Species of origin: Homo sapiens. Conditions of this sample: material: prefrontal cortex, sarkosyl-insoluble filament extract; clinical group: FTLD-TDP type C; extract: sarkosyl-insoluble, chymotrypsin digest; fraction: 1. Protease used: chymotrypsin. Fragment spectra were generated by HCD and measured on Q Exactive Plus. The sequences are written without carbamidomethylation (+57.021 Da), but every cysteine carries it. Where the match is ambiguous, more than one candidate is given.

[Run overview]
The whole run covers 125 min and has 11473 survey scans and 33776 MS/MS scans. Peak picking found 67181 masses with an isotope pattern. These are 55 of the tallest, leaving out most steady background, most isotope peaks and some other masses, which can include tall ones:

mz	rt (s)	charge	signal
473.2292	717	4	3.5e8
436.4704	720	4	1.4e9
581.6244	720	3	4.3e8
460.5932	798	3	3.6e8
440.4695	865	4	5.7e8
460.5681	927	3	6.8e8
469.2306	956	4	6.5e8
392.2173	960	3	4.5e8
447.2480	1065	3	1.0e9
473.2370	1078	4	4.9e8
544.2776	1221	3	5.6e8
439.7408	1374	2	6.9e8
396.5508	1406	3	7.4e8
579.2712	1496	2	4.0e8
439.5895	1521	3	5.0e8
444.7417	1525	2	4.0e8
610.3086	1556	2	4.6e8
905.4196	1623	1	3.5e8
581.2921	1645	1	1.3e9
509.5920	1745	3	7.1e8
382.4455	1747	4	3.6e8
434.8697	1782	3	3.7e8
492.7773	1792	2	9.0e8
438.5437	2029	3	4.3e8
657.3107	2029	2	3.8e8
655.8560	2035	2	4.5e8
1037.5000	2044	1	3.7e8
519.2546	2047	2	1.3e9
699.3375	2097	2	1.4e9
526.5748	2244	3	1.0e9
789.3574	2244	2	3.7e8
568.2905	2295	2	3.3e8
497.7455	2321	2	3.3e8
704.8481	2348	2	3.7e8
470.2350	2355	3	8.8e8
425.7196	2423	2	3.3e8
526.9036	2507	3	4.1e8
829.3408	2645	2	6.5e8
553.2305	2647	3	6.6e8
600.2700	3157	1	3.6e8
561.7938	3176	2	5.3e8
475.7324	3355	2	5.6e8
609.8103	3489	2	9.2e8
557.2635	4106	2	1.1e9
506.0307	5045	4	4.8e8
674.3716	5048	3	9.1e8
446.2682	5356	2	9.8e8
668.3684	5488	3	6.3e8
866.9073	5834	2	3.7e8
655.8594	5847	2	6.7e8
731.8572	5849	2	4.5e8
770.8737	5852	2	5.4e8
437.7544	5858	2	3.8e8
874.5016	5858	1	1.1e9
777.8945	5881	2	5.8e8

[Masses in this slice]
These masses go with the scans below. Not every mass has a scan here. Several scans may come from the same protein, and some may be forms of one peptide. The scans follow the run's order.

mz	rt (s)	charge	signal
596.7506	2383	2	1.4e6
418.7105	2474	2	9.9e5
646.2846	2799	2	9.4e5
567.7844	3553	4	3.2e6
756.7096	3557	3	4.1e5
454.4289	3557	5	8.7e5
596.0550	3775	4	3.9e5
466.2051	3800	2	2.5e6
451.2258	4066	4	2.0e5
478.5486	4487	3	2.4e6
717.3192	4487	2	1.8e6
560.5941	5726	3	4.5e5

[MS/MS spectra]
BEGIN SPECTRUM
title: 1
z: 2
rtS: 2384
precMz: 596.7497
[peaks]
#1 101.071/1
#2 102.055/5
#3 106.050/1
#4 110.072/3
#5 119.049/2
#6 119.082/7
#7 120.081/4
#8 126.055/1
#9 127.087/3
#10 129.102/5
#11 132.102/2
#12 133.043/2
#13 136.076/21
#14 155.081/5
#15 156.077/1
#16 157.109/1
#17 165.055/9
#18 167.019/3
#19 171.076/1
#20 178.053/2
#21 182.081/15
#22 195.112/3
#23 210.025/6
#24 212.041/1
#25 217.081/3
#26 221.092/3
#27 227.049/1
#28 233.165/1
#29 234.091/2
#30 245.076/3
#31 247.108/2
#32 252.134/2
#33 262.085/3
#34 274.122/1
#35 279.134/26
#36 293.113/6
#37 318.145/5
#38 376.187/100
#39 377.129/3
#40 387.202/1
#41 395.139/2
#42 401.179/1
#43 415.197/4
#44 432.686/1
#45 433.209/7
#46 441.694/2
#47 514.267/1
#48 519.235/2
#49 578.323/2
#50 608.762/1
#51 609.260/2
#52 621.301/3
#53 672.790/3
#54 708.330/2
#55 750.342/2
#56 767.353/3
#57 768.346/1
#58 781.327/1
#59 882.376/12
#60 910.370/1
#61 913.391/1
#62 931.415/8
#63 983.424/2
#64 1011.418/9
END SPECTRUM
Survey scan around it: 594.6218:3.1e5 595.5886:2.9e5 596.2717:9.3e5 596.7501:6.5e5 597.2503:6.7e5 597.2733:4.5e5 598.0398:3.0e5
Labelled peaks:
- y1, 182.081
- y7, 931.415
- b2, 262.085
- b4, 519.235
- b6, 767.353
- b7, 882.376
- b7++, 441.694
- b8, 1011.418
- y2-H2O, 293.113
- b7-H2O++, 432.686
- a2, 234.091
- a8, 983.424
- imm. E, 102.055
- imm. F, 120.081
- imm. C(cam), 133.043
- imm. Y, 136.076
Possible peptides:
* TCTRFTDEY (secure, 99%)
From: Calcium/calmodulin-dependent protein kinase type II subunit beta (CAMK2B, Q13554) (or a close relative)

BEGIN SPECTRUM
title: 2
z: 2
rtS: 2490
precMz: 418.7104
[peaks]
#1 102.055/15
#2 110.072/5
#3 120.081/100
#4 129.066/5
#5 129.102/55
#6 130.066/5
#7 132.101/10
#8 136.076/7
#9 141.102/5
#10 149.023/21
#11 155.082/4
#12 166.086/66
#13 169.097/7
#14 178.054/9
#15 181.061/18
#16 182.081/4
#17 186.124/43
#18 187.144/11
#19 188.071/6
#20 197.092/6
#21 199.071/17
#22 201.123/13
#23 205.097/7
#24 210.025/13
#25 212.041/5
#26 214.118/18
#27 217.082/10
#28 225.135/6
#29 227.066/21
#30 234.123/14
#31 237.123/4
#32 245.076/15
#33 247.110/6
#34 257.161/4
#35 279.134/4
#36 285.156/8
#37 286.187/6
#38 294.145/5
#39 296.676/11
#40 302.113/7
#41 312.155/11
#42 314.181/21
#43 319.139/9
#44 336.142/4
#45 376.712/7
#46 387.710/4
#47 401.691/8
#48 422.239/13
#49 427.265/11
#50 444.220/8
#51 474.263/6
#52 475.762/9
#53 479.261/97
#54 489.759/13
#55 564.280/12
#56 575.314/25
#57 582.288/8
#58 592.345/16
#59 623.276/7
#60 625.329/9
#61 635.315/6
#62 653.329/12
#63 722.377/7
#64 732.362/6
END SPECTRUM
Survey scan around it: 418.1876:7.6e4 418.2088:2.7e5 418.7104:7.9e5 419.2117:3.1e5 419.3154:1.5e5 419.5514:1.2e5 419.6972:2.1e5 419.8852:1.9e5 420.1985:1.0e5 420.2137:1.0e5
Labelled peaks:
- y1, 166.086
- y2, 237.123
- y3, 294.145
- y4, 422.239
- y5, 479.261
- y6, 592.345
- y6++, 296.676
- b2, 245.076
- y6-NH3, 575.314
- b2-H2O, 227.066
- b6-H2O, 582.288
- b7-H2O, 653.329
- a1, 102.055
- a2, 217.082
- internal GA, 129.066
- internal GK, 186.124
- internal KGA, 257.161
- internal GKGA, 314.181
- imm. F, 120.081
Possible peptides:
* EDIGKGAF (secure, 99%)
From: Calcium/calmodulin-dependent protein kinase type II subunit beta (CAMK2B, Q13554)

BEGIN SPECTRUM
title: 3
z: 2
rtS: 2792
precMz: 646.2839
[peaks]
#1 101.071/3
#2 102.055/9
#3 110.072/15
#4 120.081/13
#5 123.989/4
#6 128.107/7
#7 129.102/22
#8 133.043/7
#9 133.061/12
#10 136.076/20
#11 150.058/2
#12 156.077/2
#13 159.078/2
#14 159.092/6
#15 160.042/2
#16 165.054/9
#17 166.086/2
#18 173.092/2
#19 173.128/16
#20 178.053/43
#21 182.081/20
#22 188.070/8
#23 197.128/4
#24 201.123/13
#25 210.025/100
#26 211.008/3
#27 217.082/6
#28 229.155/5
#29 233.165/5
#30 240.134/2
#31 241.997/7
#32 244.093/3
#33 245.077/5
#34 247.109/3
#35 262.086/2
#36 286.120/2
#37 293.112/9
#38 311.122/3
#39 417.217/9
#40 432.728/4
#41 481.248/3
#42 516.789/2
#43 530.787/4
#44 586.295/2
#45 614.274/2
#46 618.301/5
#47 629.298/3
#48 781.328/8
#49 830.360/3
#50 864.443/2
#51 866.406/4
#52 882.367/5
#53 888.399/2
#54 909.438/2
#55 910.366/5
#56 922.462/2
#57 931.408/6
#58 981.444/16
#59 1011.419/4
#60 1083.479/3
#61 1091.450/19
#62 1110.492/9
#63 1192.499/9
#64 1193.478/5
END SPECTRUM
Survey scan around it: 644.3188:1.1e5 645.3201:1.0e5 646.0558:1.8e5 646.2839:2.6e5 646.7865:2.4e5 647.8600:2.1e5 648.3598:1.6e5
Relative to scan 1, this peptide measures about 99.07 Da heavier. The peaks in common include scan 1's y1 and y7. Moved by the same mass: scan 1's b4 to 618.301 (b5 here), b6 to 866.406 (b7 here), b7 to 981.444 (b8 here), b8 to 1110.492 (b9 here).
Labelled peaks:
- y1, 182.081
- y2, 311.122
- y6, 830.360
- y7, 931.408
- y8, 1091.450
- y9, 1192.499
- b2, 201.123
- b5, 618.301
- b7, 866.406
- b8, 981.444
- b9, 1110.492
- y2-H2O, 293.112
- a2, 173.128
- imm. E, 102.055
- imm. F, 120.081
- imm. C(cam), 133.043
- imm. Y, 136.076
Possible peptides:
* VTCTRFTDEY (secure, 99%)
From: Calcium/calmodulin-dependent protein kinase type II subunit beta (CAMK2B, Q13554)

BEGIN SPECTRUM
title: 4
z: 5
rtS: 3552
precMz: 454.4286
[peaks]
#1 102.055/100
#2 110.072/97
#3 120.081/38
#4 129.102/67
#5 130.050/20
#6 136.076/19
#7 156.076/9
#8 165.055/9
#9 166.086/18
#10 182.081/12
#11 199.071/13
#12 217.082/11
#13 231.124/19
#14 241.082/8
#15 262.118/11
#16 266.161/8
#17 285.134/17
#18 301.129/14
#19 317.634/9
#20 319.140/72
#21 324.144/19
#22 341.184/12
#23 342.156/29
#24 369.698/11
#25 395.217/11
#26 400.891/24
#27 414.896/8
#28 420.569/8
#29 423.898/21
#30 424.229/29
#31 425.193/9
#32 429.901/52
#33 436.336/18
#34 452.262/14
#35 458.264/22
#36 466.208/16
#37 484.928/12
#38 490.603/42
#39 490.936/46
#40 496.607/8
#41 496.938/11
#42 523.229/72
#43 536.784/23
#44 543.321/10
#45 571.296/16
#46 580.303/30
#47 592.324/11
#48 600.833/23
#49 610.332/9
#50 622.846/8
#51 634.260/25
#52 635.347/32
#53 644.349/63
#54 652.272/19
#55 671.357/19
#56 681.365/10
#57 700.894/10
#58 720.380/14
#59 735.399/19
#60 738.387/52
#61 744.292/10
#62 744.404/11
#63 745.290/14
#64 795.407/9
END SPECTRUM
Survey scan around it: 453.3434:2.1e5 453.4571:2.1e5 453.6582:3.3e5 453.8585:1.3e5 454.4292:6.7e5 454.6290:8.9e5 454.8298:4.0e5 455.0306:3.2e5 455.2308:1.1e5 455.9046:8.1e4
Labelled peaks:
- y1, 182.081
- y2, 319.140
- y3, 466.208
- y4, 523.229
- y4++, 262.118
- y5, 652.272
- b2, 266.161
- b9++, 543.321
- b10++, 600.833
- b10+++, 400.891
- b11++, 644.349
- b11+++, 429.901
- b12++, 700.894
- b13++, 744.404
- b13+++, 496.607
- y2-H2O, 301.129
- y5-H2O, 634.260
- y5-H2O++, 317.634
- b10-NH3++, 592.324
- b11-H2O++, 635.347
- b13-H2O++, 735.399
- internal SE-H2O, 199.071
- internal SE, 217.082
- internal FH, 285.134
- internal GFH, 342.156
- imm. E, 102.055
- imm. H, 110.072
- imm. F, 120.081
- imm. Y, 136.076
- b13+++ 13C, 496.938
Possible peptides:
* KHSNIVRLHDSISEEGFHY (secure, 99%)
From: Calcium/calmodulin-dependent protein kinase type II subunit beta (CAMK2B, Q13554)

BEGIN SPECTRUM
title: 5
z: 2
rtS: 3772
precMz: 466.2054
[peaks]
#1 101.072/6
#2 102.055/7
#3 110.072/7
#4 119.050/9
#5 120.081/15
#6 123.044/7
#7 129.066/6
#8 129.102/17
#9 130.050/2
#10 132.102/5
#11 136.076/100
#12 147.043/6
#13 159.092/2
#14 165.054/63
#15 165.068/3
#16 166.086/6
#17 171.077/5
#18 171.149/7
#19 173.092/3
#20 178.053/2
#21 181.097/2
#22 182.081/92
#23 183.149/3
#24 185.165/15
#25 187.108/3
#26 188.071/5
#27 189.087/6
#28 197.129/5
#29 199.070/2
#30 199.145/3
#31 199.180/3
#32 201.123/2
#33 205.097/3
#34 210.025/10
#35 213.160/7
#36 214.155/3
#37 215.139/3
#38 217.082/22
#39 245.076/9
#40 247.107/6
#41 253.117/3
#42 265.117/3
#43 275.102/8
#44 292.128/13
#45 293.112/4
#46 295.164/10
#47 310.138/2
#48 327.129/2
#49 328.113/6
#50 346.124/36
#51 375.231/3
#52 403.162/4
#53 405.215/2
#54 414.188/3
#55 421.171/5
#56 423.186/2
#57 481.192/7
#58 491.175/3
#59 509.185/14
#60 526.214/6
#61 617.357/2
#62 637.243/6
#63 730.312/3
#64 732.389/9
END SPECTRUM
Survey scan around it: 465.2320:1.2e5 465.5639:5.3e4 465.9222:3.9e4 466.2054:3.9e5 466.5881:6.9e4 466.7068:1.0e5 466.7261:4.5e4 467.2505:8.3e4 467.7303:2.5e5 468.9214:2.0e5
Labelled peaks:
- y1, 182.081
- y2, 295.164
- b2, 217.082
- b3, 346.124
- b4, 509.185
- b5, 637.243
- y3-H2O, 405.215
- b2-H2O, 199.070
- b3-H2O, 328.113
- b4-H2O, 491.175
- a2, 189.087
- a4, 481.192
- internal DE, 245.076
- internal EY-CO, 265.117
- internal EY-H2O, 275.102
- internal YQ, 292.128
- internal EY, 293.112
- internal EYQ-H2O, 403.162
- internal EYQ, 421.171
- imm. Q, 101.072
- imm. E, 102.055
- imm. Y, 136.076
Possible peptides:
* TDEYQLY (probable, 90%)
From: Calcium/calmodulin-dependent protein kinase type II subunit beta (CAMK2B, Q13554)

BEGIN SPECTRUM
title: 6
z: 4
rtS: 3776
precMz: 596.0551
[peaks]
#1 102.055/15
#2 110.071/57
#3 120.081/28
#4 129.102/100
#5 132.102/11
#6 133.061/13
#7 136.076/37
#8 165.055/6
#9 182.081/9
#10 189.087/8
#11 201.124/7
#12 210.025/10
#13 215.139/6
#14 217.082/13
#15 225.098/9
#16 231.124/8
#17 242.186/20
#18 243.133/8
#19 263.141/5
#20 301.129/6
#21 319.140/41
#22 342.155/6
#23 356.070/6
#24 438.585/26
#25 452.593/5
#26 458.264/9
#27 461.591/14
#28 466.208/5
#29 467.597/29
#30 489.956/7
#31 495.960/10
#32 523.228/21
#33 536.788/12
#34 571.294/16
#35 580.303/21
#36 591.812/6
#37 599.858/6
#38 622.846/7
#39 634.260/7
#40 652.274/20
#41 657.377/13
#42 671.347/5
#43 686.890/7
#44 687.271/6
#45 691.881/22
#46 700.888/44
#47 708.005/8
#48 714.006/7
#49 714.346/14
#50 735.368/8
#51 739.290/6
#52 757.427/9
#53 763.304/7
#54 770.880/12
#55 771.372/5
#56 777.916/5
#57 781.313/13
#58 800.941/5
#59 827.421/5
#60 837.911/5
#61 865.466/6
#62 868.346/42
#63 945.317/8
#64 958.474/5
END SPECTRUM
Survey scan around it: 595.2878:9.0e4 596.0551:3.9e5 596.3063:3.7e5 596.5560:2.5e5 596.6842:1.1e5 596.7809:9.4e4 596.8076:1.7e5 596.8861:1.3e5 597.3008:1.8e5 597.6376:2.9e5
Relative to scan 4, this peptide measures about 113.08 Da heavier. Shared peaks include that scan's y1, y2, y3, y4 and y5. Shifted by that mass, divided by the ion's charge: scan 4's b9++ to 599.858 (b10++ here), b10++ to 657.377 (b11++ here), b10+++ to 438.585 (b11+++ here), b11++ to 700.888 (b12++ here), b11+++ to 467.597 (b12+++ here).
Labelled peaks:
- y1, 182.081
- y2, 319.140
- y3, 466.208
- y4, 523.228
- y5, 652.274
- y6, 781.313
- y7, 868.346
- y16++, 958.474
- y18+++, 714.006
- b2, 242.186
- b10++, 599.858
- b11++, 657.377
- b11+++, 438.585
- b12++, 700.888
- b12+++, 467.597
- b13++, 757.427
- b14++, 800.941
- b15++, 865.466
- y2-H2O, 301.129
- y5-H2O, 634.260
- y6-H2O, 763.304
- b12-H2O++, 691.881
- internal SE-CO, 189.087
- internal SI, 201.124
- internal SE, 217.082
- internal HS, 225.098
- internal GFH, 342.155
- imm. E, 102.055
- imm. H, 110.071
- imm. F, 120.081
- imm. Y, 136.076
- y18+++ 13C, 714.346
Possible peptides:
* LKHSNIVRLHDSISEEGFHY (secure, 99%)
From: Calcium/calmodulin-dependent protein kinase type II subunit beta (CAMK2B, Q13554)

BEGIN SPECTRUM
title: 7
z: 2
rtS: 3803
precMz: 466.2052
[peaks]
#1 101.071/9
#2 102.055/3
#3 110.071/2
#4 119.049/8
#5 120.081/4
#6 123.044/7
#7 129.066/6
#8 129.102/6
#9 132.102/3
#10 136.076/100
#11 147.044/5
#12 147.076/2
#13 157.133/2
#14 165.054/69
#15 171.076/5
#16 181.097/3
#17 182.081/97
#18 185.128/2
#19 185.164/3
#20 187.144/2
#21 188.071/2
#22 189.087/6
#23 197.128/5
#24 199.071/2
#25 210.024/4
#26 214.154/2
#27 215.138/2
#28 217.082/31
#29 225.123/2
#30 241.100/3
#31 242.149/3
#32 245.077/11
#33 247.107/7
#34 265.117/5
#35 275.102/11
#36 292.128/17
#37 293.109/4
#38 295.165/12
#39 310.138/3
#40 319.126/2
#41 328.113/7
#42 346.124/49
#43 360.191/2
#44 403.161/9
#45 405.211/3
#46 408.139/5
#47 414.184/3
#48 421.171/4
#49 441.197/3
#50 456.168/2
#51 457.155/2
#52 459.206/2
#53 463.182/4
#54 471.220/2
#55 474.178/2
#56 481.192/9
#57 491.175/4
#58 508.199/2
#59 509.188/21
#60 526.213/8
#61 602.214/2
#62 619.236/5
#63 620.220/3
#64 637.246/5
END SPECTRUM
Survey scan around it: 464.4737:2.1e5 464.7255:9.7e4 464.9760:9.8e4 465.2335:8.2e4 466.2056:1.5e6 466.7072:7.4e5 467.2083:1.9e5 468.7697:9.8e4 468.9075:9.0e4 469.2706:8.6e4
The same precursor as scan 5. Recurring here: that scan's b2, b3, b4, b5, y1 and y2.
Labelled peaks:
- y1, 182.081
- y2, 295.165
- b2, 217.082
- b3, 346.124
- b4, 509.188
- b5, 637.246
- y3-H2O, 405.211
- b2-H2O, 199.071
- b3-H2O, 328.113
- b4-H2O, 491.175
- b5-H2O, 619.236
- b5-NH3, 620.220
- a2, 189.087
- a4, 481.192
- internal QL-CO, 214.154
- internal QL, 242.149
- internal DE, 245.077
- internal YQ, 292.128
- internal EYQ-H2O, 403.161
- internal DEY, 408.139
- internal EYQ, 421.171
- imm. Q, 101.071
- imm. E, 102.055
- imm. Y, 136.076
Possible peptides:
* TDEYQLY (probable, 85%)
From: Calcium/calmodulin-dependent protein kinase type II subunit beta (CAMK2B, Q13554)

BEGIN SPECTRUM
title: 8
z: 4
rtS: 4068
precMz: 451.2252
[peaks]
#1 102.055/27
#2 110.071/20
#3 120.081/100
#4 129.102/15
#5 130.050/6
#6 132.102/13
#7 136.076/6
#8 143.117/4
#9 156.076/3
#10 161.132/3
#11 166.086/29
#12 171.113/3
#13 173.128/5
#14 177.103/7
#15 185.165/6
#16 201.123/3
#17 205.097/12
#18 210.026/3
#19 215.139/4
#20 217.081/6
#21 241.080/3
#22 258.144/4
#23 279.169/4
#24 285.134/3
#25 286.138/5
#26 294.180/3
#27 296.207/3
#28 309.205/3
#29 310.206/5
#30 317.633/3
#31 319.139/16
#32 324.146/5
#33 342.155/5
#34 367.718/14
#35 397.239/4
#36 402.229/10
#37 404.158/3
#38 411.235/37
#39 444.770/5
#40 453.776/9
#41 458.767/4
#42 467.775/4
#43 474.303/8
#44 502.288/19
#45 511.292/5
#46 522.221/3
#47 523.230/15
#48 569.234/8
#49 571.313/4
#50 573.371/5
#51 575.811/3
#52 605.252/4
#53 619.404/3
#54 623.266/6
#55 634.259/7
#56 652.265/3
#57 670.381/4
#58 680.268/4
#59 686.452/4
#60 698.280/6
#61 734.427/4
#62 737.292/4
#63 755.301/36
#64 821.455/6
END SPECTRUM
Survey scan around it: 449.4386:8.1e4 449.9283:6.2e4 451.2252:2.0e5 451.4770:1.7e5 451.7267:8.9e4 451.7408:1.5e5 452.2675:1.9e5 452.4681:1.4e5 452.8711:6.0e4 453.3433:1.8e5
Compared with scan 4, this peptide measures about 466.23 Da lighter. The peaks in common include that scan's y2, y4 and y5. Moved by the same mass, divided by the ion's charge: that scan's b9++ to 310.206 (b5++ here), b10++ to 367.718 (b6++ here), b11++ to 411.235 (b7++ here), b12++ to 467.775 (b8++ here), b13++ to 511.292 (b9++ here).
Labelled peaks:
- y2, 319.139
- y4, 523.230
- y5, 652.265
- b5, 619.404
- b5++, 310.206
- b6, 734.427
- b6++, 367.718
- b7, 821.455
- b7++, 411.235
- b8++, 467.775
- b9++, 511.292
- b10++, 575.811
- y5-H2O, 634.259
- y5-H2O++, 317.633
- b7-H2O++, 402.229
- b8-H2O++, 458.767
- b9-H2O++, 502.288
- a2, 185.165
- internal SI-CO, 173.128
- internal GF-CO, 177.103
- internal SI, 201.123
- internal GF, 205.097
- internal SE, 217.081
- internal FH, 285.134
- internal GFH, 342.155
- imm. E, 102.055
- imm. H, 110.071
- imm. F, 120.081
- imm. Y, 136.076
Possible peptides:
* IVRLHDSISEEGFHY (secure, 99%)
From: Calcium/calmodulin-dependent protein kinase type II subunit beta (CAMK2B, Q13554) (or a close relative)

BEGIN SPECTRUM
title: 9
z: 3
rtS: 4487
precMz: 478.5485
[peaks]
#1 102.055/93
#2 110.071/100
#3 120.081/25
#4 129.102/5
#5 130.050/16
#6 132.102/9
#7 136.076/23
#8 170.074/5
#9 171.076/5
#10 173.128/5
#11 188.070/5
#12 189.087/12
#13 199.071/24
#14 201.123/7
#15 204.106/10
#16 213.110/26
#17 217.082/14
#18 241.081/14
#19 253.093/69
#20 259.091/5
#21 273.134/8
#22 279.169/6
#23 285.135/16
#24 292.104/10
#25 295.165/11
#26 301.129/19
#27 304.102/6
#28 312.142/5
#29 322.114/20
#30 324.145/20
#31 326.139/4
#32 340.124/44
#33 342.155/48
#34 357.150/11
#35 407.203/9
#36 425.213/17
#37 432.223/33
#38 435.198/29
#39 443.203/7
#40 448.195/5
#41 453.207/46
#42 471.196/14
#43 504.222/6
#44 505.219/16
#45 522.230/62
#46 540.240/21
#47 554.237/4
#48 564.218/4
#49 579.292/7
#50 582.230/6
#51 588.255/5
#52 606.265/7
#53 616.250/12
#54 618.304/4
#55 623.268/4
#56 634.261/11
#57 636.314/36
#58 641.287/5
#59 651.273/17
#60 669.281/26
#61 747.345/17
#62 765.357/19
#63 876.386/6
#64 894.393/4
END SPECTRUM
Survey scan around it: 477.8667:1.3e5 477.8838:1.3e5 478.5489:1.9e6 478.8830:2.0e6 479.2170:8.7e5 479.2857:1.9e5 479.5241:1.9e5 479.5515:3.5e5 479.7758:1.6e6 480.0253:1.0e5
Labelled peaks:
- y1, 132.102
- y2, 295.165
- y3, 432.223
- y4, 579.292
- y5, 636.314
- y6, 765.357
- y7, 894.393
- b2, 253.093
- b3, 340.124
- b4, 453.207
- b5, 540.240
- b6, 669.281
- y6-H2O, 747.345
- y7-H2O, 876.386
- b3-H2O, 322.114
- b4-H2O, 435.198
- b5-H2O, 522.230
- b6-H2O, 651.273
- b6-H2O++, 326.139
- a4, 425.213
- a6, 641.287
- internal SI-CO, 173.128
- internal SE-CO, 189.087
- internal SE-H2O, 199.071
- internal SI, 201.123
- internal SE, 217.082
- internal EE-H2O, 241.081
- internal EE, 259.091
- internal HY-CO, 273.134
- internal FH, 285.135
- internal HY, 301.129
- internal GFH, 342.155
- internal FHY, 448.195
- internal EGFH, 471.196
- internal GFHY, 505.219
- imm. E, 102.055
- imm. H, 110.071
- imm. F, 120.081
- imm. Y, 136.076
Possible peptides:
* HDSISEEGFHYL (secure, 99%)
From: Calcium/calmodulin-dependent protein kinase type II subunit beta (CAMK2B, Q13554) (or a close relative)

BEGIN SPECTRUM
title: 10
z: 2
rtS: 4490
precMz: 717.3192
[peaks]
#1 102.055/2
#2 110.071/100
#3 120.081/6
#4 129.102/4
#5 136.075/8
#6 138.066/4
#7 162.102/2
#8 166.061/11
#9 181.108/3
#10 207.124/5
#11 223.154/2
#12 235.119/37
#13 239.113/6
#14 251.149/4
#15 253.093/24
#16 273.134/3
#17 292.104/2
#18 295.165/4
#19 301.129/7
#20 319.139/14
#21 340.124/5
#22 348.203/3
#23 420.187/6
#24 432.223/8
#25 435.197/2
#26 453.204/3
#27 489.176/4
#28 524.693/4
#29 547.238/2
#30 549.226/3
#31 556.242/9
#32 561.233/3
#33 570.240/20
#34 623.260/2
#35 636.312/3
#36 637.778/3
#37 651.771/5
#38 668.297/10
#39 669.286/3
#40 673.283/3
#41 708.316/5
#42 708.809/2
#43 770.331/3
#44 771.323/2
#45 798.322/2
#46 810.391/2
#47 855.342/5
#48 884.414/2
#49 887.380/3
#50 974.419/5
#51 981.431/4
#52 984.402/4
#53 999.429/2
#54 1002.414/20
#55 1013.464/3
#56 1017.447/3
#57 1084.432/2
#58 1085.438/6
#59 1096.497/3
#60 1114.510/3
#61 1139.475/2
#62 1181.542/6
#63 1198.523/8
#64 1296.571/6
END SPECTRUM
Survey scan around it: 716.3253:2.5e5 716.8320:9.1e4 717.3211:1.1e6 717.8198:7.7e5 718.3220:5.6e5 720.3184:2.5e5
The same neutral mass as scan 9, at another charge and at about the same time. The peaks in common include scan 9's b2, b3, b4, b6, y2, y3 and y5.
Labelled peaks:
- y2, 295.165
- y3, 432.223
- y5, 636.312
- y8, 981.431
- y10, 1181.542
- y11, 1296.571
- b2, 253.093
- b3, 340.124
- b4, 453.204
- b6, 669.286
- b7, 798.322
- b8, 855.342
- b9, 1002.414
- b10, 1139.475
- b10++, 570.240
- b11++, 651.771
- b4-H2O, 435.197
- b9-H2O, 984.402
- b10-H2O++, 561.233
- a7, 770.331
- a9, 974.419
- precursor-H2O++, 708.316
- precursor-NH3++, 708.809
- internal HY-CO, 273.134
- internal HY, 301.129
- imm. E, 102.055
- imm. H, 110.071
- imm. F, 120.081
- imm. Y, 136.075
Possible peptides:
* HDSISEEGFHYL (secure, 99%)
From: Calcium/calmodulin-dependent protein kinase type II subunit beta (CAMK2B, Q13554) (or a close relative)

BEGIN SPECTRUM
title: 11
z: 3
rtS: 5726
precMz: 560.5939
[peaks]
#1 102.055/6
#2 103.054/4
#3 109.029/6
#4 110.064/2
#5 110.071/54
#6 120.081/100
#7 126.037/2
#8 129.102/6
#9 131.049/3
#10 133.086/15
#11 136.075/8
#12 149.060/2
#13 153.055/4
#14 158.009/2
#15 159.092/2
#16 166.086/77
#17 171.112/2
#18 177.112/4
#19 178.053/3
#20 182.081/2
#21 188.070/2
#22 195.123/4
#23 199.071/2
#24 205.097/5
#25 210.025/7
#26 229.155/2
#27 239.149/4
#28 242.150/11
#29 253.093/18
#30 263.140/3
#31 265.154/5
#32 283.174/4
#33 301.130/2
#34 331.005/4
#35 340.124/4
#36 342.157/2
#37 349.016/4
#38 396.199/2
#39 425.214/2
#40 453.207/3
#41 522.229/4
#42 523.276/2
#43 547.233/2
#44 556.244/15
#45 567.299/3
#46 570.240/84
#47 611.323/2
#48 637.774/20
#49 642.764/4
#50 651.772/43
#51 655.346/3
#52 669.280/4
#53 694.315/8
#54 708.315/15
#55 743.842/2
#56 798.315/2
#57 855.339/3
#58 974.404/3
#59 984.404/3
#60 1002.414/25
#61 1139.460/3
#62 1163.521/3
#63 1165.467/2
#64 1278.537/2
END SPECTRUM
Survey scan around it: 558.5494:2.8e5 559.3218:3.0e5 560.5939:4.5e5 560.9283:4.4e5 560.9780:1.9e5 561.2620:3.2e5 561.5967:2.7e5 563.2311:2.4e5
Against scan 10, this peptide measures about 246.14 Da heavier. Recurring here: scan 10's b2, b3, b4, b6, b8, b9, b10++ and b11++.
Labelled peaks:
- y1, 166.086
- y2, 265.154
- b2, 253.093
- b3, 340.124
- b4, 453.207
- b6, 669.280
- b8, 855.339
- b9, 1002.414
- b10++, 570.240
- b11++, 651.772
- b12++, 708.315
- b5-H2O, 522.229
- b9-H2O, 984.404
- b11-H2O++, 642.764
- a4, 425.214
- internal GF, 205.097
- internal HY, 301.130
- internal GFH, 342.157
- imm. E, 102.055
- imm. H, 110.071
- imm. F, 120.081
- imm. Y, 136.075
Possible peptides:
* HDSISEEGFHYLVF (secure, 99%)
From: Calcium/calmodulin-dependent protein kinase type II subunit beta (CAMK2B, Q13554) (or a close relative)

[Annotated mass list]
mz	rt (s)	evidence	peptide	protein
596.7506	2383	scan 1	TCTRFTDEY	CAMK2B (or a close relative)
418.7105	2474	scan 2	EDIGKGAF	CAMK2B
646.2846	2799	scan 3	VTCTRFTDEY	CAMK2B
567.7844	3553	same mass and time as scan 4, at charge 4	KHSNIVRLHDSISEEGFHY	CAMK2B
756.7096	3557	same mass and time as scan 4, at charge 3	KHSNIVRLHDSISEEGFHY	CAMK2B
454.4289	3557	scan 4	KHSNIVRLHDSISEEGFHY	CAMK2B
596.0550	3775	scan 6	LKHSNIVRLHDSISEEGFHY	CAMK2B
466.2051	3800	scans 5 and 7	TDEYQLY	CAMK2B
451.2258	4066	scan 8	IVRLHDSISEEGFHY	CAMK2B (or a close relative)
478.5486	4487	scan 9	HDSISEEGFHYL	CAMK2B (or a close relative)
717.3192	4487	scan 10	HDSISEEGFHYL	CAMK2B (or a close relative)
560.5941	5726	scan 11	HDSISEEGFHYLVF	CAMK2B (or a close relative)

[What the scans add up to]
- Scans 1, 2, 3, 4, 5, 6, 7, 8, 9, 10 and 11: 9 peptides of Calcium/calmodulin-dependent protein kinase type II subunit beta (CAMK2B, Q13554). These scans cover residues 5-25 and 68-90 of its 666 residues. 4 of the peptides could also come from a close relative.